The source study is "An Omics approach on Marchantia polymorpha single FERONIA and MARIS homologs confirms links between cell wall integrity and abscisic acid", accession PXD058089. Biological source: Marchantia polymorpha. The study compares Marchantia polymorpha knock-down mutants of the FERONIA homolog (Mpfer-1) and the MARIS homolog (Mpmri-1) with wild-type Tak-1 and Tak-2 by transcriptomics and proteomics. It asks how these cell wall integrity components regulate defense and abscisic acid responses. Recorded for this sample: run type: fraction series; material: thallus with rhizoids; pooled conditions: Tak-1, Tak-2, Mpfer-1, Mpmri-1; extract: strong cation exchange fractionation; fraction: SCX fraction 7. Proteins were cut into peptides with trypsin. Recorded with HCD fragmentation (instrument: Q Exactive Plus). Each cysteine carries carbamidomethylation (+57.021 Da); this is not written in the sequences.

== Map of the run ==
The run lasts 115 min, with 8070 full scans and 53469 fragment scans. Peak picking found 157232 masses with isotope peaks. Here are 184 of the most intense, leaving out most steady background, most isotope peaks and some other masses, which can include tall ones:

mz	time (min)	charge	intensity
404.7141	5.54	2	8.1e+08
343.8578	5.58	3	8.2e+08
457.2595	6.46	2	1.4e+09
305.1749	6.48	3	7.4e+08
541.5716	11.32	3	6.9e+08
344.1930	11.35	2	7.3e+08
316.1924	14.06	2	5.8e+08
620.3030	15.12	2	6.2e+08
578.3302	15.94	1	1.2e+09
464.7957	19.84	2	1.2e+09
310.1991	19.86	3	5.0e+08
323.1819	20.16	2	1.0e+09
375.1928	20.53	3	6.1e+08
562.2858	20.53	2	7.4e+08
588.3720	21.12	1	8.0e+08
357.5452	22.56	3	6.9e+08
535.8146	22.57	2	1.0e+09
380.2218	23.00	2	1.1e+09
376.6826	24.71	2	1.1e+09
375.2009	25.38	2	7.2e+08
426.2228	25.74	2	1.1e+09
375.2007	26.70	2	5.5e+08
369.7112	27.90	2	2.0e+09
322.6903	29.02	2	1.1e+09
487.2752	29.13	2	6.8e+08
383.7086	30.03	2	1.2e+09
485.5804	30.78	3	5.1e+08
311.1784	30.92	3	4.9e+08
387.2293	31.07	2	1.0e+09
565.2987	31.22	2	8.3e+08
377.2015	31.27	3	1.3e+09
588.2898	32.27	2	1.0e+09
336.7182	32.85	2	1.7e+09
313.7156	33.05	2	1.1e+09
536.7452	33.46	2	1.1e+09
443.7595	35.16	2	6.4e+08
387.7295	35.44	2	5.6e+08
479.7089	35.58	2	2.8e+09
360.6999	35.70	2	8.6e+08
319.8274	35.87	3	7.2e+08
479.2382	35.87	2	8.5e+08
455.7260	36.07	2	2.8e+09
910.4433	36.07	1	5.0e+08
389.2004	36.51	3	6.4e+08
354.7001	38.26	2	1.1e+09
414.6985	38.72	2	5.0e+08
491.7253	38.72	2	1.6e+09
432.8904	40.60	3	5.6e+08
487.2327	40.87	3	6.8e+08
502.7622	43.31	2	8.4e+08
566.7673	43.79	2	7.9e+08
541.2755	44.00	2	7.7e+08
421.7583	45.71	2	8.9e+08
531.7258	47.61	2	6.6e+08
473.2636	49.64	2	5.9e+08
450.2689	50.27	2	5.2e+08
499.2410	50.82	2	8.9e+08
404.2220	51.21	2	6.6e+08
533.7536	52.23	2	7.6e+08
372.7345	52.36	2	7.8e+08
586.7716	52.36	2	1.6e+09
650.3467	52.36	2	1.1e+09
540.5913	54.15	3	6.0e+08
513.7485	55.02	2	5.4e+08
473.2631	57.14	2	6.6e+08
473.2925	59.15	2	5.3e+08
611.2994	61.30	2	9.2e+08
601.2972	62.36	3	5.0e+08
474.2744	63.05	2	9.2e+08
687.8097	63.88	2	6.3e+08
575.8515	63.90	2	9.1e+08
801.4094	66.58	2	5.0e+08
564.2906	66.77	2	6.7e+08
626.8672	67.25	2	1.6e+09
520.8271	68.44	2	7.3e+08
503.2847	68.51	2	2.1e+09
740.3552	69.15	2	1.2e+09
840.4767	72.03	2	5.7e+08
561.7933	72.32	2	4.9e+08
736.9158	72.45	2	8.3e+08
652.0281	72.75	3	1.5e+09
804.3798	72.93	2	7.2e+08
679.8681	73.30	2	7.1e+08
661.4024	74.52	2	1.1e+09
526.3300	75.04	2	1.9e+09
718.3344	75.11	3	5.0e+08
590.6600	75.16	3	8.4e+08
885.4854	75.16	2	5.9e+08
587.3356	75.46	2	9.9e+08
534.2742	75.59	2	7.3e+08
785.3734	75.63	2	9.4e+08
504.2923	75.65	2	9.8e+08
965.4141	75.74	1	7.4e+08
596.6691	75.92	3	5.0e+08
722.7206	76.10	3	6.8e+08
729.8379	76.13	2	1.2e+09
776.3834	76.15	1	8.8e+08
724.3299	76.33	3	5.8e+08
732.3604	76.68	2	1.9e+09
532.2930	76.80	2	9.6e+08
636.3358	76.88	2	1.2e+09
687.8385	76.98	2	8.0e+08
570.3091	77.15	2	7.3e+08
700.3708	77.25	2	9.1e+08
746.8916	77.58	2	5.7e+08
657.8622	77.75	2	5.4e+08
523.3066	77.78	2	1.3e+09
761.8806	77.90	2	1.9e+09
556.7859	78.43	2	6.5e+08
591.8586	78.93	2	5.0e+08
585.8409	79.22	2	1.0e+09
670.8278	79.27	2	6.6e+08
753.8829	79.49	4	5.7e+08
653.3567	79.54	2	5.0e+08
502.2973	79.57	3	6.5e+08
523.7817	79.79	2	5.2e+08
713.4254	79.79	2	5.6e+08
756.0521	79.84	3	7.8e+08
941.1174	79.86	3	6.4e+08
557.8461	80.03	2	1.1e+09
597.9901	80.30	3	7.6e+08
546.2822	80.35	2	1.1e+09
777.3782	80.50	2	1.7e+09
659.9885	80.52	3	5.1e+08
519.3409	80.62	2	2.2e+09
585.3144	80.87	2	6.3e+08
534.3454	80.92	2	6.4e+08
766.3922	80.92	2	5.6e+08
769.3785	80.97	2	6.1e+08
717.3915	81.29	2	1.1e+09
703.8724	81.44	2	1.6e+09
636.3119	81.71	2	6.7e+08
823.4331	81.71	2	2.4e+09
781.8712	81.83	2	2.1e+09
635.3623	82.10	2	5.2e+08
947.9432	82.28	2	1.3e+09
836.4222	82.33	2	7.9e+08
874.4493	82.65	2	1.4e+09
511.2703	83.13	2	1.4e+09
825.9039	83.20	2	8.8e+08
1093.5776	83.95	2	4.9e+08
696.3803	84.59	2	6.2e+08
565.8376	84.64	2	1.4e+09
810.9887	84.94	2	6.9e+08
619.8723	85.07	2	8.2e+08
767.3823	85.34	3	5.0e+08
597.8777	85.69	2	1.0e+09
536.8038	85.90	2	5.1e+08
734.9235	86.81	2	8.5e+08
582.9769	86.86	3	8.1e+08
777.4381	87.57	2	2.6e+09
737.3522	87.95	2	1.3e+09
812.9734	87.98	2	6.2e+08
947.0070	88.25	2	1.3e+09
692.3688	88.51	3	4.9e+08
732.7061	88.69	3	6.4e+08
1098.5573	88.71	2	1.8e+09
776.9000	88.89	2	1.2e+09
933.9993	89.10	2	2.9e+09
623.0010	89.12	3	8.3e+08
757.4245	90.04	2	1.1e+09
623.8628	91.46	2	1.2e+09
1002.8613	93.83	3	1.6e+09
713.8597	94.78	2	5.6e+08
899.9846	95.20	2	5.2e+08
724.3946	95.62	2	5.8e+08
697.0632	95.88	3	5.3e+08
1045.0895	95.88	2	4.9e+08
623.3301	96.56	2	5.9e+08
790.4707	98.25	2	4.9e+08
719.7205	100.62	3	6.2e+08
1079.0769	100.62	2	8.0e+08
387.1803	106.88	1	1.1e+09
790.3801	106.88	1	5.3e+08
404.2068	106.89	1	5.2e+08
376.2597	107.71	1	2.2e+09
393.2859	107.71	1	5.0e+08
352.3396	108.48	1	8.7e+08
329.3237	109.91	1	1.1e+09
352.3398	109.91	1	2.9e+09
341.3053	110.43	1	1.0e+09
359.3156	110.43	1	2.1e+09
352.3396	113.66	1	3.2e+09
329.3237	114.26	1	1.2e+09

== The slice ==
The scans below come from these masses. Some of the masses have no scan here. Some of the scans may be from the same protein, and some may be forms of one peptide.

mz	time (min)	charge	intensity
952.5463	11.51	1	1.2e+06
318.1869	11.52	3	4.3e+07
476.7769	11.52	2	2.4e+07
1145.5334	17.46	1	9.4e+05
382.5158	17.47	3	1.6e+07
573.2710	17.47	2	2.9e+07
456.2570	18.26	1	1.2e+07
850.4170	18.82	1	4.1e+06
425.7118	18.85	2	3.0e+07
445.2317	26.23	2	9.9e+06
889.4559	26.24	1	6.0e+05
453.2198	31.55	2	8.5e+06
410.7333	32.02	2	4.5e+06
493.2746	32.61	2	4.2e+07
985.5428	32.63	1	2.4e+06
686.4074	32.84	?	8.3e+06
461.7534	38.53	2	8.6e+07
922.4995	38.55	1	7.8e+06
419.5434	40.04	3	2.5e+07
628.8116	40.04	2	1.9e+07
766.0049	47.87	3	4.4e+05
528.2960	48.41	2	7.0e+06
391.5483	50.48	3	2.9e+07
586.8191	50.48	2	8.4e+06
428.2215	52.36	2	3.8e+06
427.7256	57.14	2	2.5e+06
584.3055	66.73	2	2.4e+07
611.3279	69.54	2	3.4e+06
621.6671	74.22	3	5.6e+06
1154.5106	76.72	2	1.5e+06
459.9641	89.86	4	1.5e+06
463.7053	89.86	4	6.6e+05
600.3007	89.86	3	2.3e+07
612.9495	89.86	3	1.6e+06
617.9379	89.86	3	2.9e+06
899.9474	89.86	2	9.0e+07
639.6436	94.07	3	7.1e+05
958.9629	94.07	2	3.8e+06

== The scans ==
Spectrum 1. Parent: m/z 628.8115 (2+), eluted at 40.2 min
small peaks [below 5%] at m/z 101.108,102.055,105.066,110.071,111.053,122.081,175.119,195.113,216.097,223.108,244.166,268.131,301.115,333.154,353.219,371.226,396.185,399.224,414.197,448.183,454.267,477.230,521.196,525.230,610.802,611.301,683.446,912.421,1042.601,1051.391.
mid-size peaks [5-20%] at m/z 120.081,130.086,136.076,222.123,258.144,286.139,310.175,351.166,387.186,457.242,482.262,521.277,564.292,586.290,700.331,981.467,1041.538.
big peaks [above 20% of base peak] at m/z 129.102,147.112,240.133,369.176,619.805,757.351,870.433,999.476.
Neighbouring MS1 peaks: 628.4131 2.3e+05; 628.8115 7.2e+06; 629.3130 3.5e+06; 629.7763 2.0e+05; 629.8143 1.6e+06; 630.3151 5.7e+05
Possible identities:
1. EKELGNEFYK [confident, 99%]
From: STI1 domain-containing protein (AXG93_2953s1090, A0A176WLB3)
Assigned peaks: [(101.108, "immonium K"), (102.055, "a(1)"), (120.081, "immonium F"), (129.102, "y(1)-H2O"), (130.086, "y(1)-NH3"), (136.076, "immonium Y"), (147.112, "y(1)"), (240.133, "b(2)-H2O"), (258.144, "b(2)"), (301.115, "internal GNE"), (310.175, "y(2)"), (353.219, "internal KEL-H2O"), (369.176, "b(3)-H2O"), (371.226, "internal KEL"), (387.186, "b(3)"), (414.197, "internal ELGN"), (448.183, "internal GNEF"), (457.242, "y(3)"), (482.262, "b(4)-H2O"), (564.292, "y(9)²⁺"), (586.290, "y(4)"), (619.805, "parent-H2O²⁺"), (700.331, "y(5)"), (757.351, "y(6)"), (870.433, "y(7)"), (981.467, "y(8)-H2O"), (999.476, "y(8)")]

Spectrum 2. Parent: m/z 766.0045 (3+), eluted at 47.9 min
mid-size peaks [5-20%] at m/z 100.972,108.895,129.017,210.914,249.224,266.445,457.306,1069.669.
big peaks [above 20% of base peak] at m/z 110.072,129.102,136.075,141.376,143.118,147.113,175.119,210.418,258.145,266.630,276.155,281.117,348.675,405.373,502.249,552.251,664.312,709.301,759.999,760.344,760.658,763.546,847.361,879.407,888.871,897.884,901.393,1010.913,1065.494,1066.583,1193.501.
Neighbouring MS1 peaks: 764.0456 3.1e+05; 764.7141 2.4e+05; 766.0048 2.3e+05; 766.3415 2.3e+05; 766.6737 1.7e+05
Possible identities:
1. RSEEEAQAYEHSFETPEEK [fairly confident, 90%]
From: Protein root UVB sensitive 1, chloroplastic (AXG93_2587s1460, A0A176WS49)
Assigned peaks: [(110.072, "immonium H"), (129.102, "y(1)-H2O"), (136.075, "immonium Y"), (147.113, "y(1)"), (258.145, "y(2)-H2O"), (276.155, "y(2)"), (502.249, "y(4)"), (552.251, "y(9)²⁺"), (709.301, "b(12)²⁺"), (759.999, "parent-H2O³⁺"), (847.361, "b(14)²⁺"), (879.407, "y(7)"), (888.871, "b(15)-H2O²⁺"), (897.884, "b(15)²⁺"), (901.393, "b(8)"), (1010.913, "b(17)²⁺"), (1193.501, "b(10)")]

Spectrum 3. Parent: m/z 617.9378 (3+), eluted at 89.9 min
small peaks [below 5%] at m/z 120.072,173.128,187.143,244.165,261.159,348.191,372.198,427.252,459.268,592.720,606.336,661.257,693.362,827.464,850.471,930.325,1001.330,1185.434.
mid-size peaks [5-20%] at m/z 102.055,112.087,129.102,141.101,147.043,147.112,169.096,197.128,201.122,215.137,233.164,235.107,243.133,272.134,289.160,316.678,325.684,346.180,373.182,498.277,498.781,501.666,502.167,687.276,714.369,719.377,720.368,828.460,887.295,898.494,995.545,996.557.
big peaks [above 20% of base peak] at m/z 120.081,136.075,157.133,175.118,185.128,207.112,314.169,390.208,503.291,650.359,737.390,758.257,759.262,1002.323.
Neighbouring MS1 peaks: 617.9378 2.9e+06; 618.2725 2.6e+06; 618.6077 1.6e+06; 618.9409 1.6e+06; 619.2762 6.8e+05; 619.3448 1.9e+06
Possible identities:
1. ALELYDEDISFLTNR + an iron(III) ion in place of three protons (+52.911 Da) (site open) [fairly confident, 90%]
From: STI1 domain-containing protein (AXG93_2953s1090, A0A176WLB3)
Assigned peaks: [(102.055, "immonium E"), (112.087, "immonium R-NH3"), (120.081, "immonium F"), (136.075, "immonium Y"), (157.133, "a(2)"), (173.128, "internal IS-CO"), (175.118, "y(1)"), (185.128, "b(2)"), (187.143, "internal LT-CO"), (197.128, "internal LT-H2O"), (201.122, "internal IS"), (207.112, "internal SF-CO"), (215.137, "internal LT"), (233.164, "internal FL-CO"), (235.107, "internal SF"), (243.133, "internal LE"), (261.159, "internal FL"), (272.134, "y(2)-NH3"), (289.160, "y(2)"), (314.169, "b(3)"), (316.678, "y(5)-H2O²⁺"), (325.684, "y(5)²⁺"), (348.191, "internal ISF"), (372.198, "y(3)-H2O"), (373.182, "y(3)-NH3"), (390.208, "y(3)"), (427.252, "b(4)"), (503.291, "y(4)"), (650.359, "y(5)"), (719.377, "y(6)-H2O"), (720.368, "y(6)-NH3"), (737.390, "y(6)"), (758.257, "b(6)"), (850.471, "y(7)"), (887.295, "b(7)"), (1002.323, "b(8)")]

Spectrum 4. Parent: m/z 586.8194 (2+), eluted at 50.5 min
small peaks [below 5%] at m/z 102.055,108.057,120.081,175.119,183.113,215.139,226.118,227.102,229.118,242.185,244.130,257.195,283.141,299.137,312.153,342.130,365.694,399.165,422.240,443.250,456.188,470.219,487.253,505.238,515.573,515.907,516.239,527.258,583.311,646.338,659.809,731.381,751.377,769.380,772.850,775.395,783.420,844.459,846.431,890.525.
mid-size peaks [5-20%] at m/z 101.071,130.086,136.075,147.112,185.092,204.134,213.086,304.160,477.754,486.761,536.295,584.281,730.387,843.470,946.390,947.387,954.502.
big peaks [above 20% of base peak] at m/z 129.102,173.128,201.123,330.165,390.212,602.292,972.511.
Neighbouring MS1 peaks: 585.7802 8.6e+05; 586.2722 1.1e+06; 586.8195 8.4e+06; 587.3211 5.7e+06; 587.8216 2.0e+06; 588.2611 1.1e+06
Possible identities:
1. TVELKPDWGK [confident, 99%]
From: STI1 domain-containing protein (AXG93_2953s1090, A0A176WLB3)
Assigned peaks: [(102.055, "immonium E"), (129.102, "y(1)-H2O"), (130.086, "y(1)-NH3"), (147.112, "y(1)"), (173.128, "a(2)"), (183.113, "b(2)-H2O"), (185.092, "internal PD-CO"), (201.123, "b(2)"), (204.134, "y(2)"), (213.086, "internal PD"), (229.118, "internal VE"), (242.185, "internal LK"), (312.153, "b(3)-H2O"), (330.165, "b(3)"), (365.694, "y(6)²⁺"), (390.212, "y(3)"), (399.165, "internal PDW"), (422.240, "y(7)²⁺"), (443.250, "b(4)"), (456.188, "internal PDWG"), (477.754, "y(8)-H2O²⁺"), (486.761, "y(8)²⁺"), (505.238, "y(4)"), (527.258, "internal KPDW"), (536.295, "y(9)²⁺"), (584.281, "y(5)-H2O"), (602.292, "y(5)"), (730.387, "y(6)"), (783.420, "b(7)"), (843.470, "y(7)"), (954.502, "y(8)-H2O"), (972.511, "y(8)")]

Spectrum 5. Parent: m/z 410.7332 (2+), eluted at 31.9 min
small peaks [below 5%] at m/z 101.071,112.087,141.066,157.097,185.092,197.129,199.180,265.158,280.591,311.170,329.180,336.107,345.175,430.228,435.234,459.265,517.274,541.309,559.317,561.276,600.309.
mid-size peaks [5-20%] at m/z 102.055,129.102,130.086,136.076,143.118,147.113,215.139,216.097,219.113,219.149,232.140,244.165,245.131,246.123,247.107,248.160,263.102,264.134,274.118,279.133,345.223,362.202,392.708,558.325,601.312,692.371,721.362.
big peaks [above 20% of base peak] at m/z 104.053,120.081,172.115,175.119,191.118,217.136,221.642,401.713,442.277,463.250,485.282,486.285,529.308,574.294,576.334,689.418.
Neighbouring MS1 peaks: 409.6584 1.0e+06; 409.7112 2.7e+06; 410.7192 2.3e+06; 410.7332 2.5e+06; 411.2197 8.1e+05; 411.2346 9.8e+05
Possible identities:
1. MLLTNTK [confident, 99%]
From: Mevalonate kinase (AXG93_725s1090, A0A176WDZ6)
Assigned peaks: [(104.053, "immonium M"), (129.102, "y(1)-H2O"), (130.086, "y(1)-NH3"), (147.113, "y(1)"), (217.136, "a(2)"), (245.131, "b(2)"), (248.160, "y(2)"), (311.170, "internal LTN-H2O"), (329.180, "internal LTN"), (345.175, "y(3)-NH3"), (362.202, "y(3)"), (430.228, "internal LTNT"), (459.265, "b(4)"), (463.250, "y(4)"), (558.325, "y(5)-H2O"), (576.334, "y(5)"), (689.418, "y(6)")]

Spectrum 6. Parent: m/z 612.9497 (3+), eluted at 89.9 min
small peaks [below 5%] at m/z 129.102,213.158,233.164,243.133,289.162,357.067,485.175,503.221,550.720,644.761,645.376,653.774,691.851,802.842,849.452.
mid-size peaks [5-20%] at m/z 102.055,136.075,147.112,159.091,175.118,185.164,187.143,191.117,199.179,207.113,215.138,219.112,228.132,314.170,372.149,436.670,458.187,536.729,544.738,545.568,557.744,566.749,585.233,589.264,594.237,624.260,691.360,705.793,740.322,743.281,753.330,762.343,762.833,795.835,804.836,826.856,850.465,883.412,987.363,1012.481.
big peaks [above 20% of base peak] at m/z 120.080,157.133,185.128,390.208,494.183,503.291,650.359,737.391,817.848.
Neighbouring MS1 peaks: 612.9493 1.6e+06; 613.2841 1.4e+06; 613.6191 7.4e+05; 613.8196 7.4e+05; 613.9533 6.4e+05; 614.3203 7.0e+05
Relative to scan 3, the neutral mass is about 14.96 Da lighter. Shared peaks include scan 3's b(3), y(1), y(2), y(3), y(4), y(5), y(6) and y(7). Shifted by that mass: that scan's b(6) to 743.281, b(8) to 987.363.
Possible identities:
1. ALELYDEDISFLTNR with a calcium ion in place of two protons (+37.947 Da); the site is not settled [fairly confident, 90%]
From: STI1 domain-containing protein (AXG93_2953s1090, A0A176WLB3)
Assigned peaks: [(102.055, "immonium E"), (120.080, "immonium F"), (136.075, "immonium Y"), (157.133, "a(2)"), (175.118, "y(1)"), (185.128, "b(2)"), (187.143, "internal LT-CO"), (215.138, "internal LT"), (243.133, "internal LE"), (289.162, "y(2)"), (314.170, "b(3)"), (390.208, "y(3)"), (503.291, "y(4)"), (589.264, "y(14)³⁺"), (624.260, "y(10)²⁺"), (650.359, "y(5)"), (705.793, "y(11)²⁺"), (737.391, "y(6)"), (743.281, "b(6)"), (753.330, "y(12)-H2O²⁺"), (762.343, "y(12)²⁺"), (817.848, "y(13)-H2O²⁺"), (826.856, "y(13)²⁺"), (850.465, "y(7)"), (987.363, "b(8)")]

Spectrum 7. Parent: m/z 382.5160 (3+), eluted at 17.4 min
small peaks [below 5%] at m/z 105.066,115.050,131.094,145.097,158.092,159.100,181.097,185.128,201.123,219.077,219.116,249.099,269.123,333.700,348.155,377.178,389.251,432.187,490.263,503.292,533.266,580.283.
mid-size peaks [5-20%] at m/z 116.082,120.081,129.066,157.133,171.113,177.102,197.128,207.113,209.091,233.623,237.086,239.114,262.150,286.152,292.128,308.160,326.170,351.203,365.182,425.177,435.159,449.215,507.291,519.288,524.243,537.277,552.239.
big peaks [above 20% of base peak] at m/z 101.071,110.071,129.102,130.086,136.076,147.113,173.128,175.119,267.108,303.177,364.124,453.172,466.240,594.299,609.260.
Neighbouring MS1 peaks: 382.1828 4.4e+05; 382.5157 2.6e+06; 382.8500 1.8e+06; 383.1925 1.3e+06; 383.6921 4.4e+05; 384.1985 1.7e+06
Possible identities:
1. HEDAVGAYQR [confident, 99%]
From: STI1 domain-containing protein (AXG93_2953s1090, A0A176WLB3)
Assigned peaks: [(101.071, "immonium Q"), (110.071, "immonium H"), (129.066, "internal GA"), (136.076, "immonium Y"), (158.092, "y(1)-NH3"), (171.113, "internal AV"), (175.119, "y(1)"), (233.623, "y(3)²⁺"), (239.114, "a(2)"), (249.099, "b(2)-H2O"), (267.108, "b(2)"), (286.152, "y(2)-NH3"), (292.128, "internal YQ"), (303.177, "y(2)"), (364.124, "b(3)-H2O"), (425.177, "a(4)"), (435.159, "b(4)-H2O"), (449.215, "y(3)-NH3"), (453.172, "b(4)"), (466.240, "y(3)"), (524.243, "a(5)"), (537.277, "y(4)"), (552.239, "b(5)"), (594.299, "y(5)"), (609.260, "b(6)")]

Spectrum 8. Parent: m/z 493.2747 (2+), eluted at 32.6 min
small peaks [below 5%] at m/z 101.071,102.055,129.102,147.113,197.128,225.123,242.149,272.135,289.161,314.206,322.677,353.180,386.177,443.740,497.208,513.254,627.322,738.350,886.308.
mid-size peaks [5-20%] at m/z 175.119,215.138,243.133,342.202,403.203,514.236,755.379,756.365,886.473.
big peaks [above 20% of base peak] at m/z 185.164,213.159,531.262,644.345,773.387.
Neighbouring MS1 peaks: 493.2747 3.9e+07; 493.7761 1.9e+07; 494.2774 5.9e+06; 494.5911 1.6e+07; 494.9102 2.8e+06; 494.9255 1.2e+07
Possible identities:
1. VLELQNNR [confident, 99%]
From: Leucine-rich repeat-containing N-terminal plant-type domain-containing protein (AXG93_3857s1170, A0A176W3A1)
Assigned peaks: [(101.071, "immonium Q"), (102.055, "immonium E"), (175.119, "y(1)"), (185.164, "a(2)"), (213.159, "b(2)"), (215.138, "internal LE-CO"), (225.123, "internal LE-H2O"), (242.149, "internal LQ"), (243.133, "internal LE"), (272.135, "y(2)-NH3"), (289.161, "y(2)"), (314.206, "a(3)"), (322.677, "y(5)²⁺"), (342.202, "b(3)"), (386.177, "y(3)-NH3"), (403.203, "y(3)"), (443.740, "y(7)²⁺"), (513.254, "y(4)-H2O"), (514.236, "y(4)-NH3"), (531.262, "y(4)"), (627.322, "y(5)-NH3"), (644.345, "y(5)"), (755.379, "y(6)-H2O"), (756.365, "y(6)-NH3"), (773.387, "y(6)"), (886.473, "y(7)")]

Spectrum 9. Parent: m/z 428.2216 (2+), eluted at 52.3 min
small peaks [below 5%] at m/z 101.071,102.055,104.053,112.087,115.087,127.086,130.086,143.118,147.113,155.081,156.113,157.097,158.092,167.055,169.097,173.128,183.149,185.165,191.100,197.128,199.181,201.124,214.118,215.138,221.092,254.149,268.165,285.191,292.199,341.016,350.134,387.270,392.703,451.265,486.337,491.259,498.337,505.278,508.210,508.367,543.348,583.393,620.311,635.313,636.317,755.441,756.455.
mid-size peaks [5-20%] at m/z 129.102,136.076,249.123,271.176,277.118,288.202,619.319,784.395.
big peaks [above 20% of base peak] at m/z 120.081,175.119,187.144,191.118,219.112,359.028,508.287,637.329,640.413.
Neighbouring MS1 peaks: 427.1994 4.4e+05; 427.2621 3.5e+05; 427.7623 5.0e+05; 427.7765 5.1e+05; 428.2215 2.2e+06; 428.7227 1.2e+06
Possible identities:
1. AFEGYLR [confident, 99%]
From: Bet v I/Major latex protein domain-containing protein (AXG93_815s1110, A0A176W055)
Assigned peaks: [(102.055, "immonium E"), (112.087, "immonium R-NH3"), (120.081, "immonium F"), (136.076, "immonium Y"), (158.092, "y(1)-NH3"), (175.119, "y(1)"), (191.118, "a(2)"), (219.112, "b(2)"), (221.092, "internal GY"), (249.123, "internal FE-CO"), (271.176, "y(2)-NH3"), (277.118, "internal FE"), (288.202, "y(2)"), (350.134, "internal EGY"), (392.703, "y(6)²⁺"), (451.265, "y(3)"), (491.259, "y(4)-NH3"), (508.287, "y(4)"), (619.319, "y(5)-H2O"), (637.329, "y(5)"), (784.395, "y(6)")]

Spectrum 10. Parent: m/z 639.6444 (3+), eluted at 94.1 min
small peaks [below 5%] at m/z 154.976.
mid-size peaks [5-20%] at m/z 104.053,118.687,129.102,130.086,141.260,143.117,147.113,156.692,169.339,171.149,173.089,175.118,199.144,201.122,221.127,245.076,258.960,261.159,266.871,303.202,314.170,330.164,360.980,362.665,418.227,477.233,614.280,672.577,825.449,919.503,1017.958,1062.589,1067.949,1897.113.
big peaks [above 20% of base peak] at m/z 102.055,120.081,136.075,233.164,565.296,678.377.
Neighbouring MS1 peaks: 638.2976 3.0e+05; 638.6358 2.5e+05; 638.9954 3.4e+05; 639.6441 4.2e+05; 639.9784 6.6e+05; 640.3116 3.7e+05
Possible identities:
1. FITDLEEDEFLFDGVK [confident, 99%]
From: Protein root UVB sensitive 1, chloroplastic (AXG93_2587s1460, A0A176WS49)
Assigned peaks: [(102.055, "immonium E"), (120.081, "immonium F"), (129.102, "y(1)-H2O"), (130.086, "y(1)-NH3"), (147.113, "y(1)"), (233.164, "a(2)"), (245.076, "internal ED"), (261.159, "b(2)"), (303.202, "y(3)"), (330.164, "internal ITD"), (418.227, "y(4)"), (477.233, "b(4)"), (565.296, "y(5)"), (678.377, "y(6)"), (825.449, "y(7)")]

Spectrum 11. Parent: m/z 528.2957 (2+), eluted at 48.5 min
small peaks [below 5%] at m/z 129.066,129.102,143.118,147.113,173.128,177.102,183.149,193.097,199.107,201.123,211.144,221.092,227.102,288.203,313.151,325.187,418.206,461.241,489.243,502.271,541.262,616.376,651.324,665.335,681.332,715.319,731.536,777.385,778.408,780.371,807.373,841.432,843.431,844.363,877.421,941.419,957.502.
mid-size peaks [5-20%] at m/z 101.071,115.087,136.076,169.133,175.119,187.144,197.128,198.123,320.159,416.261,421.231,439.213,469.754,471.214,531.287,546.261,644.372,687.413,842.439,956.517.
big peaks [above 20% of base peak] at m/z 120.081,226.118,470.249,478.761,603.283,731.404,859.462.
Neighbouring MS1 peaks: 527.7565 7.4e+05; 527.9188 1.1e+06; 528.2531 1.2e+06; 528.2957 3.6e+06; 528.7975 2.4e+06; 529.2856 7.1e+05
Possible identities:
1. VPQSIDQLR [confident, 99%]
From: Leucine-rich repeat-containing N-terminal plant-type domain-containing protein (AXG93_3857s1170, A0A176W3A1)
Assigned peaks: [(101.071, "immonium Q"), (169.133, "a(2)"), (173.128, "internal SI-CO"), (175.119, "y(1)"), (197.128, "b(2)"), (198.123, "internal PQ-CO"), (201.123, "internal SI"), (226.118, "internal PQ"), (288.203, "y(2)"), (313.151, "internal PQS"), (325.187, "b(3)"), (416.261, "y(3)"), (421.231, "y(7)-H2O²⁺"), (469.754, "y(8)-H2O²⁺"), (470.249, "y(8)-NH3²⁺"), (478.761, "y(8)²⁺"), (531.287, "y(4)"), (541.262, "internal PQSID"), (644.372, "y(5)"), (731.404, "y(6)"), (842.439, "y(7)-NH3"), (859.462, "y(7)"), (956.517, "y(8)")]
Another precursor seems to contribute: VGYVAGGGGGGFGGANER, 3+, precursor 527.92. Ions: b(3) 320.159, y(3) 418.206, y(4) 489.243, y(5) 546.261, y(6) 603.283, y(8) 807.373

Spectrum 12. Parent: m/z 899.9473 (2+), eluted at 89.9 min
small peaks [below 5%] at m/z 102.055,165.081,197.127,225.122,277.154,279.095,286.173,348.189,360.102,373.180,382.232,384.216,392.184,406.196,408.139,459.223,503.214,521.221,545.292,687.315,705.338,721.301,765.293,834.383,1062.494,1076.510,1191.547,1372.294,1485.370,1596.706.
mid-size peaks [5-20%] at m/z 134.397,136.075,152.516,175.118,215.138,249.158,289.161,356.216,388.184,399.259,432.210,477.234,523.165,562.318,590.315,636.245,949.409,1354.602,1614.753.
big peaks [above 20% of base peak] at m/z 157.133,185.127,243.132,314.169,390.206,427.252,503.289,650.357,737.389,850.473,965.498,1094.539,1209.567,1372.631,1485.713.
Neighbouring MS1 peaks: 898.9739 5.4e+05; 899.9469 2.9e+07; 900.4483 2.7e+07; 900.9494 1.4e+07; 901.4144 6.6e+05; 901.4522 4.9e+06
Compared with scan 6, this peptide measures about 37.95 Da lighter. The peaks in common include scan 6's b(3), y(1), y(2), y(3), y(4), y(5), y(6) and y(7). Shifted by that mass: that scan's b(6) to 705.338, b(8) to 949.409.
Possible identities:
1. ALELYDEDISFLTNR [confident, 99%]
From: STI1 domain-containing protein (AXG93_2953s1090, A0A176WLB3)
Assigned peaks: [(102.055, "immonium E"), (136.075, "immonium Y"), (157.133, "a(2)"), (175.118, "y(1)"), (185.127, "b(2)"), (197.127, "internal LT-H2O"), (215.138, "internal LT"), (225.122, "internal LE-H2O"), (243.132, "internal LE"), (249.158, "internal LY-CO"), (277.154, "internal LY"), (279.095, "internal YD"), (286.173, "a(3)"), (289.161, "y(2)"), (314.169, "b(3)"), (348.189, "internal ISF"), (356.216, "internal LEL"), (360.102, "internal DED"), (373.180, "y(3)-NH3"), (388.184, "internal ELY-H2O"), (390.206, "y(3)"), (399.259, "a(4)"), (406.196, "internal ELY"), (408.139, "internal YDE"), (427.252, "b(4)"), (503.289, "y(4)"), (521.221, "internal ELYD"), (523.165, "internal YDED"), (562.318, "a(5)"), (590.315, "b(5)"), (650.357, "y(5)"), (705.338, "b(6)"), (737.389, "y(6)"), (834.383, "b(7)"), (850.473, "y(7)"), (949.409, "b(8)"), (965.498, "y(8)"), (1062.494, "b(9)"), (1094.539, "y(9)"), (1191.547, "y(10)-H2O"), (1209.567, "y(10)"), (1372.631, "y(11)"), (1485.713, "y(12)"), (1614.753, "y(13)")]

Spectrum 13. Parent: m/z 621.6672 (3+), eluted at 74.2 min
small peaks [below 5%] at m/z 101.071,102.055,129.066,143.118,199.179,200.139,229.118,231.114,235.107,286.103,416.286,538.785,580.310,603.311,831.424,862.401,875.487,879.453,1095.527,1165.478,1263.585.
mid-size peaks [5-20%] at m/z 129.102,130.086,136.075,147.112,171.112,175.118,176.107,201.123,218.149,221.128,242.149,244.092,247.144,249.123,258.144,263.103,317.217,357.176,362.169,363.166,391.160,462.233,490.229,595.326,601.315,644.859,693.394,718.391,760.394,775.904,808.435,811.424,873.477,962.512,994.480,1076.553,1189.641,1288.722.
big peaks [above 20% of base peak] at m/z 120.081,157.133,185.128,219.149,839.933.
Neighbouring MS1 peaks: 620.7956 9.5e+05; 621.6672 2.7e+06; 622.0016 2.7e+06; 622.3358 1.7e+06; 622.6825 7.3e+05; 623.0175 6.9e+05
Possible identities:
1. ALGADFVINSSKEDVVAK [confident, 99%]
From: Enoyl reductase (ER) domain-containing protein (AXG93_3545s1310, A0A176VXU2)
Assigned peaks: [(101.071, "internal GA-CO"), (102.055, "immonium E"), (120.081, "immonium F"), (129.066, "internal GA"), (129.102, "y(1)-H2O"), (130.086, "y(1)-NH3"), (143.118, "internal LG-CO"), (147.112, "y(1)"), (157.133, "a(2)"), (171.112, "internal LG"), (185.128, "b(2)"), (200.139, "y(2)-H2O"), (201.123, "y(2)-NH3"), (218.149, "y(2)"), (219.149, "internal FV-CO"), (235.107, "internal DF-CO"), (242.149, "b(3)"), (244.092, "internal GAD"), (247.144, "internal FV"), (258.144, "internal KE"), (263.103, "internal DF"), (317.217, "y(3)"), (357.176, "internal LGAD"), (362.169, "internal DFV"), (391.160, "internal GADF"), (416.286, "y(4)"), (538.785, "y(10)²⁺"), (595.326, "y(11)²⁺"), (644.859, "y(12)²⁺"), (718.391, "y(13)²⁺"), (775.904, "y(14)²⁺"), (811.424, "y(15)²⁺"), (831.424, "y(16)-NH3²⁺"), (839.933, "y(16)²⁺"), (875.487, "y(8)"), (962.512, "y(9)"), (1076.553, "y(10)"), (1189.641, "y(11)")]

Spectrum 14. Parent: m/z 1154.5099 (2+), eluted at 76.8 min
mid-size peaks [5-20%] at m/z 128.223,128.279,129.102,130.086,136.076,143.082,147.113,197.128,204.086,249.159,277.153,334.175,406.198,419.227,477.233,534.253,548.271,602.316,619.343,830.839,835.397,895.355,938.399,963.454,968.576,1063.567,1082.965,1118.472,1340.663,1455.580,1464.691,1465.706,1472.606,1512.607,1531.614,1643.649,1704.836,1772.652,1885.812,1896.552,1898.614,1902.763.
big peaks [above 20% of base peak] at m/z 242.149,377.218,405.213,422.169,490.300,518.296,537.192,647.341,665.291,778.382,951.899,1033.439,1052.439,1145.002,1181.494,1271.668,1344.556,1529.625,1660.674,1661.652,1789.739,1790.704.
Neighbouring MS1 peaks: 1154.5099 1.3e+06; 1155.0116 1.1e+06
Possible identities:
1. AAVYLEMGQYENCIKDCDK picked at isotope +1 [confident, 99%]
From: STI1 domain-containing protein (AXG93_2953s1090, A0A176WLB3)
Assigned peaks: [(129.102, "y(1)-H2O"), (130.086, "y(1)-NH3"), (136.076, "immonium Y"), (143.082, "b(2)"), (147.113, "y(1)"), (242.149, "b(3)"), (249.159, "internal YL-CO"), (277.153, "internal YL"), (334.175, "internal AVY"), (377.218, "a(4)"), (405.213, "b(4)"), (406.198, "internal YLE"), (422.169, "y(3)"), (490.300, "a(5)"), (518.296, "b(5)"), (537.192, "y(4)"), (619.343, "a(6)"), (647.341, "b(6)"), (665.291, "y(5)"), (778.382, "b(7)"), (830.839, "y(13)²⁺"), (835.397, "b(8)"), (895.355, "y(14)²⁺"), (938.399, "y(7)"), (951.899, "y(15)²⁺"), (963.454, "b(9)"), (1033.439, "y(16)²⁺"), (1052.439, "y(8)"), (1082.965, "y(17)²⁺"), (1118.472, "y(18)²⁺"), (1145.002, "parent-H2O²⁺"), (1181.494, "y(9)"), (1344.556, "y(10)"), (1455.580, "y(11)-NH3"), (1472.606, "y(11)"), (1512.607, "b(13)-NH3"), (1529.625, "b(13)"), (1643.649, "y(13)-NH3"), (1660.674, "y(13)"), (1789.739, "y(14)"), (1885.812, "b(16)")]

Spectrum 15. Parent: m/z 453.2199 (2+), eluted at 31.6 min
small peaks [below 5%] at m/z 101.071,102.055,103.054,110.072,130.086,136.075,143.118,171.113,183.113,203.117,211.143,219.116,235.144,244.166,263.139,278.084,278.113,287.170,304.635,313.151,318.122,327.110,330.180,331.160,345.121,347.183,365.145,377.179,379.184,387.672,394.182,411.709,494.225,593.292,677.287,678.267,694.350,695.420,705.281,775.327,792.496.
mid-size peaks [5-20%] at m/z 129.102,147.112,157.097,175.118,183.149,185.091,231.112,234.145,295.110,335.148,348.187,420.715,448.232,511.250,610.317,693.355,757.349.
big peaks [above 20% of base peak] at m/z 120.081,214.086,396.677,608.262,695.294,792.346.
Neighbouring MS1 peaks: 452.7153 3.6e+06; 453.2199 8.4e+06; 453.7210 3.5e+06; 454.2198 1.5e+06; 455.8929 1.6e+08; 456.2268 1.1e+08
Possible identities:
1. IPSCICR [confident, 99%]
From: Leucine-rich repeat-containing N-terminal plant-type domain-containing protein (AXG93_3857s1170, A0A176W3A1)
Assigned peaks: [(157.097, "internal PS-CO"), (175.118, "y(1)"), (183.149, "a(2)"), (185.091, "internal PS"), (211.143, "b(2)"), (304.635, "y(4)²⁺"), (318.122, "y(2)-NH3"), (327.110, "internal PSC-H2O"), (335.148, "y(2)"), (345.121, "internal PSC"), (387.672, "y(6)-H2O²⁺"), (396.677, "y(6)²⁺"), (448.232, "y(3)"), (608.262, "y(4)"), (677.287, "y(5)-H2O"), (678.267, "y(5)-NH3"), (695.294, "y(5)"), (775.327, "y(6)-NH3"), (792.346, "y(6)")]

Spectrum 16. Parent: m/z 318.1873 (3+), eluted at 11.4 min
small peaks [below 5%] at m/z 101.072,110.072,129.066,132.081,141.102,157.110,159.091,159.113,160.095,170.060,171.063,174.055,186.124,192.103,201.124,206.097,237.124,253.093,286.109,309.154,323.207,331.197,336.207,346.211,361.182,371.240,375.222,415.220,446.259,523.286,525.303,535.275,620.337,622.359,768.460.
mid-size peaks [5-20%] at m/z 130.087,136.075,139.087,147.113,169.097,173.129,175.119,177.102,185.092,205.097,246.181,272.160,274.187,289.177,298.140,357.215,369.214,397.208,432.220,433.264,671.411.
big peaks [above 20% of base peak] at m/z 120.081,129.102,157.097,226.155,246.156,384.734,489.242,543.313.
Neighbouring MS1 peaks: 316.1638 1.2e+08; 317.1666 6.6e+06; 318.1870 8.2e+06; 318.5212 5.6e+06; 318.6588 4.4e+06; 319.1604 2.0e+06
Possible identities:
1. SPPKPAEVK [confident, 99%]
From: STI1 domain-containing protein (AXG93_2953s1090, A0A176WLB3)
Assigned peaks: [(129.102, "y(1)-H2O"), (130.087, "y(1)-NH3"), (147.113, "y(1)"), (157.097, "a(2)"), (185.092, "b(2)"), (246.181, "y(2)"), (272.160, "y(5)²⁺"), (289.177, "y(8)³⁺"), (298.140, "internal PAE"), (323.207, "internal PPK"), (336.207, "y(6)²⁺"), (357.215, "y(3)-H2O"), (375.222, "y(3)"), (384.734, "y(7)²⁺"), (397.208, "internal PAEV"), (433.264, "y(8)²⁺"), (446.259, "y(4)"), (523.286, "internal PKPAE"), (525.303, "y(5)-H2O"), (543.313, "y(5)"), (620.337, "internal PPKPAE"), (622.359, "internal PKPAEV"), (671.411, "y(6)"), (768.460, "y(7)")]

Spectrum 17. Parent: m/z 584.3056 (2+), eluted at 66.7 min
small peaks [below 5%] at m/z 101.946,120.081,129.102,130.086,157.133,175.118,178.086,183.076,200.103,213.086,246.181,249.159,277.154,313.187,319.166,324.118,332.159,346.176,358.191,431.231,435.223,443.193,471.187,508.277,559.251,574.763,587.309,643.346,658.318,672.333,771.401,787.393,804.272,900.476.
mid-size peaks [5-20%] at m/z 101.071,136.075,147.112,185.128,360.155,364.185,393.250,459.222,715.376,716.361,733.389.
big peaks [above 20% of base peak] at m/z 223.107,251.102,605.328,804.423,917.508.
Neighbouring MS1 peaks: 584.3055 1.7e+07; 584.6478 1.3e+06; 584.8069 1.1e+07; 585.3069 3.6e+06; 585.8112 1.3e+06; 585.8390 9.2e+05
Possible identities:
1. SYLAQPDFVK [confident, 99%]
From: STI1 domain-containing protein (AXG93_2953s1090, A0A176WLB3)
Assigned peaks: [(101.071, "immonium Q"), (120.081, "immonium F"), (129.102, "y(1)-H2O"), (130.086, "y(1)-NH3"), (136.075, "immonium Y"), (147.112, "y(1)"), (157.133, "internal LA-CO"), (185.128, "internal LA"), (200.103, "internal AQ"), (213.086, "internal PD"), (223.107, "a(2)"), (246.181, "y(2)"), (249.159, "internal YL-CO"), (251.102, "b(2)"), (277.154, "internal YL"), (313.187, "internal LAQ"), (346.176, "b(3)-H2O"), (358.191, "y(6)-H2O²⁺"), (360.155, "internal PDF"), (364.185, "b(3)"), (393.250, "y(3)"), (435.223, "b(4)"), (459.222, "internal PDFV"), (508.277, "y(4)"), (605.328, "y(5)"), (715.376, "y(6)-H2O"), (716.361, "y(6)-NH3"), (733.389, "y(6)"), (787.393, "y(7)-NH3"), (804.423, "y(7)"), (900.476, "y(8)-NH3"), (917.508, "y(8)")]

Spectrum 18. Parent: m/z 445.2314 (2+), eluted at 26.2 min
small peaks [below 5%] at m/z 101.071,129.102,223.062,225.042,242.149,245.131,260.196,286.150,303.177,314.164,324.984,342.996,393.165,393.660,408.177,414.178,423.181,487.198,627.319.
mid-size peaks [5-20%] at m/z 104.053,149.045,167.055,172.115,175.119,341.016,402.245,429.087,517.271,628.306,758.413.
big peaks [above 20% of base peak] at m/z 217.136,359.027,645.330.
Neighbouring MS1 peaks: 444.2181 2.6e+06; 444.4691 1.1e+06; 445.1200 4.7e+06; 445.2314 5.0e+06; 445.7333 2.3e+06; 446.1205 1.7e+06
Possible identities:
1. MLQDVQR [confident, 99%]
From: STI1 domain-containing protein (AXG93_2953s1090, A0A176WLB3)
Assigned peaks: [(101.071, "immonium Q"), (104.053, "immonium M"), (175.119, "y(1)"), (217.136, "a(2)"), (242.149, "internal LQ"), (245.131, "b(2)"), (286.150, "y(2)-NH3"), (303.177, "y(2)"), (314.164, "y(5)-H2O²⁺"), (402.245, "y(3)"), (517.271, "y(4)"), (627.319, "y(5)-H2O"), (628.306, "y(5)-NH3"), (645.330, "y(5)"), (758.413, "y(6)")]

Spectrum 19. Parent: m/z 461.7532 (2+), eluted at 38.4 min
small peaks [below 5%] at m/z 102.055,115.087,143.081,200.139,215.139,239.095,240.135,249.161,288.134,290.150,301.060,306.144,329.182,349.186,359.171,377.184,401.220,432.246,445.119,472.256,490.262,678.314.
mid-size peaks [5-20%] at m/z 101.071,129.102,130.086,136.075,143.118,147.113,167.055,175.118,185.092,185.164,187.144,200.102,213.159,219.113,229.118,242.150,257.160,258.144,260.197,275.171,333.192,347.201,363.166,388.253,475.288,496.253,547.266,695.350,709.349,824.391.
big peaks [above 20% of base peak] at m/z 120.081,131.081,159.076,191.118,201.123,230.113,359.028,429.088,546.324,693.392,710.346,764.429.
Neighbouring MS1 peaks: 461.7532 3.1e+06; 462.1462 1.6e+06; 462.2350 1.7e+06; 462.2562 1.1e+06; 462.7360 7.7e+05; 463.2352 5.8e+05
Possible identities:
1. SAAFASLQK [confident, 99%]
From: STI1 domain-containing protein (AXG93_2953s1090, A0A176WLB3)
Assigned peaks: [(101.071, "immonium Q"), (115.087, "internal AA-CO"), (120.081, "immonium F"), (129.102, "y(1)-H2O"), (130.086, "y(1)-NH3"), (131.081, "a(2)"), (143.081, "internal AA"), (147.113, "y(1)"), (159.076, "b(2)"), (191.118, "internal AF-CO"), (201.123, "internal SL"), (219.113, "internal AF"), (230.113, "b(3)"), (242.150, "internal LQ"), (257.160, "y(2)-H2O"), (258.144, "y(2)-NH3"), (275.171, "y(2)"), (288.134, "internal FAS-H2O"), (290.150, "internal AAF"), (306.144, "internal FAS"), (329.182, "internal SLQ"), (347.201, "y(6)²⁺"), (349.186, "a(4)"), (359.171, "b(4)-H2O"), (377.184, "b(4)"), (388.253, "y(3)"), (475.288, "y(4)"), (546.324, "y(5)"), (693.392, "y(6)"), (764.429, "y(7)")]

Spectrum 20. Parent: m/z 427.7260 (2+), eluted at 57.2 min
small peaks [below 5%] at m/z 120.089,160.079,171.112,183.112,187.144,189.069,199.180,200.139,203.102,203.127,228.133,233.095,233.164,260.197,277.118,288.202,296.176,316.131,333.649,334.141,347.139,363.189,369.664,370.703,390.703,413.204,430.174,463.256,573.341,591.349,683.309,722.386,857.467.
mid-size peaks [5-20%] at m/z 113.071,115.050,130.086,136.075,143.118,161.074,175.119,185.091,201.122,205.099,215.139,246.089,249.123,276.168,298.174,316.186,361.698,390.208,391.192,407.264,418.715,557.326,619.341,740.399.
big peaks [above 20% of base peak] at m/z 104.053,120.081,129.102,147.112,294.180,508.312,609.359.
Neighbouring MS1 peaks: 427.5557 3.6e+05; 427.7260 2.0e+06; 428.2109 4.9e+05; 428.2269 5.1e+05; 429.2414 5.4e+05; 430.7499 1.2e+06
Possible identities:
1. GGMTTLFK [confident, 99%]
From: Bet v I/Major latex protein domain-containing protein (AXG93_815s1110, A0A176W055)
Assigned peaks: [(104.053, "immonium M"), (115.050, "b(2)"), (120.081, "immonium F"), (129.102, "y(1)-H2O"), (130.086, "y(1)-NH3"), (147.112, "y(1)"), (161.074, "internal GM-CO"), (185.091, "internal TT-H2O"), (187.144, "internal TL-CO"), (189.069, "internal GM"), (203.102, "internal TT"), (205.099, "internal MT-CO"), (215.139, "internal TL"), (233.095, "internal MT"), (246.089, "b(3)"), (276.168, "y(2)-H2O"), (294.180, "y(2)"), (296.176, "y(5)-H2O²⁺"), (298.174, "internal TTL-H2O"), (316.131, "internal MTT-H2O"), (316.186, "internal TTL"), (334.141, "internal MTT"), (347.139, "b(4)"), (361.698, "y(6)-H2O²⁺"), (370.703, "y(6)²⁺"), (390.208, "y(7)-H2O²⁺"), (390.703, "y(7)-NH3²⁺"), (407.264, "y(3)"), (418.715, "parent-H2O²⁺"), (430.174, "b(5)-H2O"), (463.256, "internal TTLF"), (508.312, "y(4)"), (591.349, "y(5)-H2O"), (609.359, "y(5)"), (722.386, "y(6)-H2O"), (740.399, "y(6)")]

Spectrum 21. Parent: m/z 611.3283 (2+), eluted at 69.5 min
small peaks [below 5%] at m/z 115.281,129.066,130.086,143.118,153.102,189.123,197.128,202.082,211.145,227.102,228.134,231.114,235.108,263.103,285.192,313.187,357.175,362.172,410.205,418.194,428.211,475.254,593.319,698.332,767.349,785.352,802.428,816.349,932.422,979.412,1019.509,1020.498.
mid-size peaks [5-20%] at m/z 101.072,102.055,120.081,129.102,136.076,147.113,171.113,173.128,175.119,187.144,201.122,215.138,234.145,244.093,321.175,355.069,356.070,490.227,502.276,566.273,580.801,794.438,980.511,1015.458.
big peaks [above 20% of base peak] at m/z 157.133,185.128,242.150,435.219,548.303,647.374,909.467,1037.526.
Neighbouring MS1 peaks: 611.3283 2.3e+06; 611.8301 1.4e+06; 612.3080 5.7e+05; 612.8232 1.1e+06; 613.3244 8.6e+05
Compared with scan 13, this peptide measures about 641.34 Da lighter. The peaks in common include that scan's b(2), b(3) and y(1). Moved by the same mass: scan 13's y(8) to 234.145 (y(2) here), y(9) to 321.175 (y(3) here), y(10) to 435.219 (y(4) here), y(11) to 548.303 (y(5) here).
Possible identities:
1. ALGADFVINSSK [confident, 99%]
From: Enoyl reductase (ER) domain-containing protein (AXG93_3545s1310, A0A176VXU2)
Assigned peaks: [(101.072, "internal GA-CO"), (120.081, "immonium F"), (129.066, "internal GA"), (129.102, "y(1)-H2O"), (130.086, "y(1)-NH3"), (143.118, "internal LG-CO"), (147.113, "y(1)"), (157.133, "a(2)"), (171.113, "internal LG"), (185.128, "b(2)"), (202.082, "internal NS"), (228.134, "internal IN"), (234.145, "y(2)"), (235.108, "internal DF-CO"), (242.150, "b(3)"), (244.093, "internal GAD"), (263.103, "internal DF"), (285.192, "a(4)"), (313.187, "b(4)"), (321.175, "y(3)"), (357.175, "internal LGAD"), (362.172, "internal DFV"), (410.205, "b(5)-H2O"), (418.194, "y(4)-NH3"), (428.211, "b(5)"), (435.219, "y(4)"), (475.254, "internal DFVI"), (548.303, "y(5)"), (647.374, "y(6)"), (794.438, "y(7)"), (909.467, "y(8)"), (980.511, "y(9)"), (1019.509, "y(10)-H2O"), (1020.498, "y(10)-NH3"), (1037.526, "y(10)")]

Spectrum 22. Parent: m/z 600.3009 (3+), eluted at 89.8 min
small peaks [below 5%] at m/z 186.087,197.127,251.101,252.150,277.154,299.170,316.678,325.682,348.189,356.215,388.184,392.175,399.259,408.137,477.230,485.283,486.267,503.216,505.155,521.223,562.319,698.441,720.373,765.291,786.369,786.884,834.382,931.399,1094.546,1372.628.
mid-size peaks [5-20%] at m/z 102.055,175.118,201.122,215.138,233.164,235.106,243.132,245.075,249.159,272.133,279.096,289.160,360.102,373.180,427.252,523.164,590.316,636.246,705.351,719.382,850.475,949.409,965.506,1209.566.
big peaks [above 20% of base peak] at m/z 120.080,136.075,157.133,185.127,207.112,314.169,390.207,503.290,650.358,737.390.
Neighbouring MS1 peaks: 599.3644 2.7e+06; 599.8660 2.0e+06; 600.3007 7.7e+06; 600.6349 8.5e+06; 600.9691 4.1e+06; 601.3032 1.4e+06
Same neutral mass as scan 12, in a different charge state and at about the same time. Shared peaks include that scan's y(4), y(5), y(6), y(7), y(8), y(9), y(10) and y(11).
Possible identities:
1. ALELYDEDISFLTNR [confident, 99%]
From: STI1 domain-containing protein (AXG93_2953s1090, A0A176WLB3)
Assigned peaks: [(102.055, "immonium E"), (120.080, "immonium F"), (136.075, "immonium Y"), (157.133, "a(2)"), (175.118, "y(1)"), (185.127, "b(2)"), (197.127, "internal LT-H2O"), (201.122, "internal IS"), (207.112, "internal SF-CO"), (215.138, "internal LT"), (235.106, "internal SF"), (243.132, "internal LE"), (245.075, "internal DE"), (249.159, "internal LY-CO"), (251.101, "internal YD-CO"), (252.150, "y(4)²⁺"), (272.133, "y(2)-NH3"), (277.154, "internal LY"), (279.096, "internal YD"), (289.160, "y(2)"), (314.169, "b(3)"), (316.678, "y(5)-H2O²⁺"), (325.682, "y(5)²⁺"), (348.189, "internal ISF"), (356.215, "internal LEL"), (360.102, "internal DED"), (373.180, "y(3)-NH3"), (390.207, "y(3)"), (399.259, "a(4)"), (408.137, "internal YDE"), (427.252, "b(4)"), (485.283, "y(4)-H2O"), (486.267, "y(4)-NH3"), (503.290, "y(4)"), (521.223, "internal ELYD"), (523.164, "internal YDED"), (562.319, "a(5)"), (590.316, "b(5)"), (650.358, "y(5)"), (719.382, "y(6)-H2O"), (737.390, "y(6)"), (834.382, "b(7)"), (850.475, "y(7)"), (931.399, "b(8)-H2O"), (949.409, "b(8)"), (965.506, "y(8)"), (1094.546, "y(9)"), (1209.566, "y(10)"), (1372.628, "y(11)")]

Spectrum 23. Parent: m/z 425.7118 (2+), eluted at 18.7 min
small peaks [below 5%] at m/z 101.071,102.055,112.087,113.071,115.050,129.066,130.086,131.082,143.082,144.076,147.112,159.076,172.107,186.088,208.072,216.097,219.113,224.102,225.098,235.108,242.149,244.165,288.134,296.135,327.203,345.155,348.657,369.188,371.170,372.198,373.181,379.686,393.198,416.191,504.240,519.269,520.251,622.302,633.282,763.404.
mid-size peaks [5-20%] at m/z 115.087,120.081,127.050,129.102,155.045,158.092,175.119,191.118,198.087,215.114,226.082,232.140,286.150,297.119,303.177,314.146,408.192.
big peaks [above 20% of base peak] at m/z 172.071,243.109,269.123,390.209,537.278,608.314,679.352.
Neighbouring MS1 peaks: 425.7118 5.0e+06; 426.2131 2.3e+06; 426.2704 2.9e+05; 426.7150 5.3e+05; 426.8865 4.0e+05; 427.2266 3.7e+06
Possible identities:
1. GNAAFSAGR [confident, 99%]
From: STI1 domain-containing protein (AXG93_2953s1090, A0A176WLB3)
Assigned peaks: [(101.071, "internal AG-CO"), (112.087, "immonium R-NH3"), (115.087, "internal AA-CO"), (120.081, "immonium F"), (129.066, "internal AG"), (131.082, "internal SA-CO"), (143.082, "internal AA"), (144.076, "a(2)"), (155.045, "b(2)-NH3"), (158.092, "y(1)-NH3"), (159.076, "internal SA"), (172.071, "b(2)"), (175.119, "y(1)"), (186.088, "internal NA"), (191.118, "internal AF-CO"), (198.087, "internal SAG-H2O"), (215.114, "a(3)"), (216.097, "internal SAG"), (219.113, "internal AF"), (225.098, "b(3)-H2O"), (226.082, "b(3)-NH3"), (232.140, "y(2)"), (235.108, "internal FS"), (243.109, "b(3)"), (286.150, "y(3)-NH3"), (296.135, "b(4)-H2O"), (297.119, "b(4)-NH3"), (303.177, "y(3)"), (314.146, "b(4)"), (372.198, "y(4)-H2O"), (373.181, "y(4)-NH3"), (390.209, "y(4)"), (519.269, "y(5)-H2O"), (520.251, "y(5)-NH3"), (537.278, "y(5)"), (608.314, "y(6)"), (679.352, "y(7)")]

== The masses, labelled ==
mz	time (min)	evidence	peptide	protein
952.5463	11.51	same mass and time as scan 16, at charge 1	SPPKPAEVK	STI1 domain-containing protein (A0A176WLB3)
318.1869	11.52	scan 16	SPPKPAEVK	STI1 domain-containing protein (A0A176WLB3)
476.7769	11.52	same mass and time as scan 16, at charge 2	SPPKPAEVK	STI1 domain-containing protein (A0A176WLB3)
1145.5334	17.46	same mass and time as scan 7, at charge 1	HEDAVGAYQR	STI1 domain-containing protein (A0A176WLB3)
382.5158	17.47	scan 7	HEDAVGAYQR	STI1 domain-containing protein (A0A176WLB3)
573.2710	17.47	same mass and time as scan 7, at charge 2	HEDAVGAYQR	STI1 domain-containing protein (A0A176WLB3)
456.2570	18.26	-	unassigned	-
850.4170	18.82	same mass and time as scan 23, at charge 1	GNAAFSAGR	STI1 domain-containing protein (A0A176WLB3)
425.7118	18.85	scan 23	GNAAFSAGR	STI1 domain-containing protein (A0A176WLB3)
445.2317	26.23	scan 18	MLQDVQR	STI1 domain-containing protein (A0A176WLB3)
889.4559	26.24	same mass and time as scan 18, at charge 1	MLQDVQR	STI1 domain-containing protein (A0A176WLB3)
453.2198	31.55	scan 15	IPSCICR	Leucine-rich repeat-containing N-terminal plant-type domain-containing protein (A0A176W3A1)
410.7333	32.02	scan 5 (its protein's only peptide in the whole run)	MLLTNTK	Mevalonate kinase (A0A176WDZ6) (rests on one peptide)
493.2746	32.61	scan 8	VLELQNNR	Leucine-rich repeat-containing N-terminal plant-type domain-containing protein (A0A176W3A1)
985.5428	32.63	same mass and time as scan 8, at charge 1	VLELQNNR	Leucine-rich repeat-containing N-terminal plant-type domain-containing protein (A0A176W3A1)
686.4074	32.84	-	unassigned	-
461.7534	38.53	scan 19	SAAFASLQK	STI1 domain-containing protein (A0A176WLB3)
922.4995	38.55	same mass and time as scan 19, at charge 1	SAAFASLQK	STI1 domain-containing protein (A0A176WLB3)
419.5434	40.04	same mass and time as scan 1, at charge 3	EKELGNEFYK	STI1 domain-containing protein (A0A176WLB3)
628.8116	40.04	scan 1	EKELGNEFYK	STI1 domain-containing protein (A0A176WLB3)
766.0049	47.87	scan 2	RSEEEAQAYEHSFETPEEK	Protein root UVB sensitive 1, chloroplastic (A0A176WS49)
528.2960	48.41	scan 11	VPQSIDQLR	Leucine-rich repeat-containing N-terminal plant-type domain-containing protein (A0A176W3A1)
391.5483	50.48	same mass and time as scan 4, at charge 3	TVELKPDWGK	STI1 domain-containing protein (A0A176WLB3)
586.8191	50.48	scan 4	TVELKPDWGK	STI1 domain-containing protein (A0A176WLB3)
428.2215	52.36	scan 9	AFEGYLR	Bet v I/Major latex protein domain-containing protein (A0A176W055)
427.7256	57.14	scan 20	GGMTTLFK	Bet v I/Major latex protein domain-containing protein (A0A176W055)
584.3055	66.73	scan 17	SYLAQPDFVK	STI1 domain-containing protein (A0A176WLB3)
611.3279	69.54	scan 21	ALGADFVINSSK	Enoyl reductase (ER) domain-containing protein (A0A176VXU2)
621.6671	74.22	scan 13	ALGADFVINSSKEDVVAK	Enoyl reductase (ER) domain-containing protein (A0A176VXU2)
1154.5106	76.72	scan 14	AAVYLEMGQYENCIKDCDK picked at isotope +1	STI1 domain-containing protein (A0A176WLB3)
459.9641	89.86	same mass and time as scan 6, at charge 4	ALELYDEDISFLTNR with a calcium ion in place of two protons (+37.947 Da) (unlocalised)	STI1 domain-containing protein (A0A176WLB3)
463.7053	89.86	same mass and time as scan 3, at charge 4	ALELYDEDISFLTNR, carrying an iron(III) ion in place of three protons (+52.911 Da) at an undetermined site	STI1 domain-containing protein (A0A176WLB3)
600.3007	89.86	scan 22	ALELYDEDISFLTNR	STI1 domain-containing protein (A0A176WLB3)
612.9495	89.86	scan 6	ALELYDEDISFLTNR with a calcium ion in place of two protons (+37.947 Da) (unlocalised)	STI1 domain-containing protein (A0A176WLB3)
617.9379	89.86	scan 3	ALELYDEDISFLTNR and an iron(III) ion in place of three protons (+52.911 Da), position not fixed by the fragments	STI1 domain-containing protein (A0A176WLB3)
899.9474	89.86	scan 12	ALELYDEDISFLTNR	STI1 domain-containing protein (A0A176WLB3)
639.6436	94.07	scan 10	FITDLEEDEFLFDGVK	Protein root UVB sensitive 1, chloroplastic (A0A176WS49)
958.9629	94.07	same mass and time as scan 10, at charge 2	FITDLEEDEFLFDGVK	Protein root UVB sensitive 1, chloroplastic (A0A176WS49)

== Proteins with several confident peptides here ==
- Scans 1, 3, 4, 6, 7, 12, 14, 16, 17, 18, 19, 22 and 23: 10 peptides of STI1 domain-containing protein (AXG93_2953s1090, A0A176WLB3). These scans cover residues 149-157, 183-191, 202-211, 226-235, 293-309, 361-369, 402-411 and 425-458 of its 735 residues.
- Scans 2 and 10: 2 peptides of Protein root UVB sensitive 1, chloroplastic (AXG93_2587s1460, A0A176WS49). These scans cover residues 336-370 of its 821 residues.
- Scans 8, 11 and 15: 3 peptides of Leucine-rich repeat-containing N-terminal plant-type domain-containing protein (AXG93_3857s1170, A0A176W3A1). These scans cover residues 271-277, 498-505 and 635-643 of its 672 residues.
- Scans 9 and 20: 2 peptides of Bet v I/Major latex protein domain-containing protein (AXG93_815s1110, A0A176W055). These scans cover residues 132-146 of its 149 residues.
- Scans 13 and 21: 2 peptides of Enoyl reductase (ER) domain-containing protein (AXG93_3545s1310, A0A176VXU2). These scans cover residues 205-222 of its 346 residues.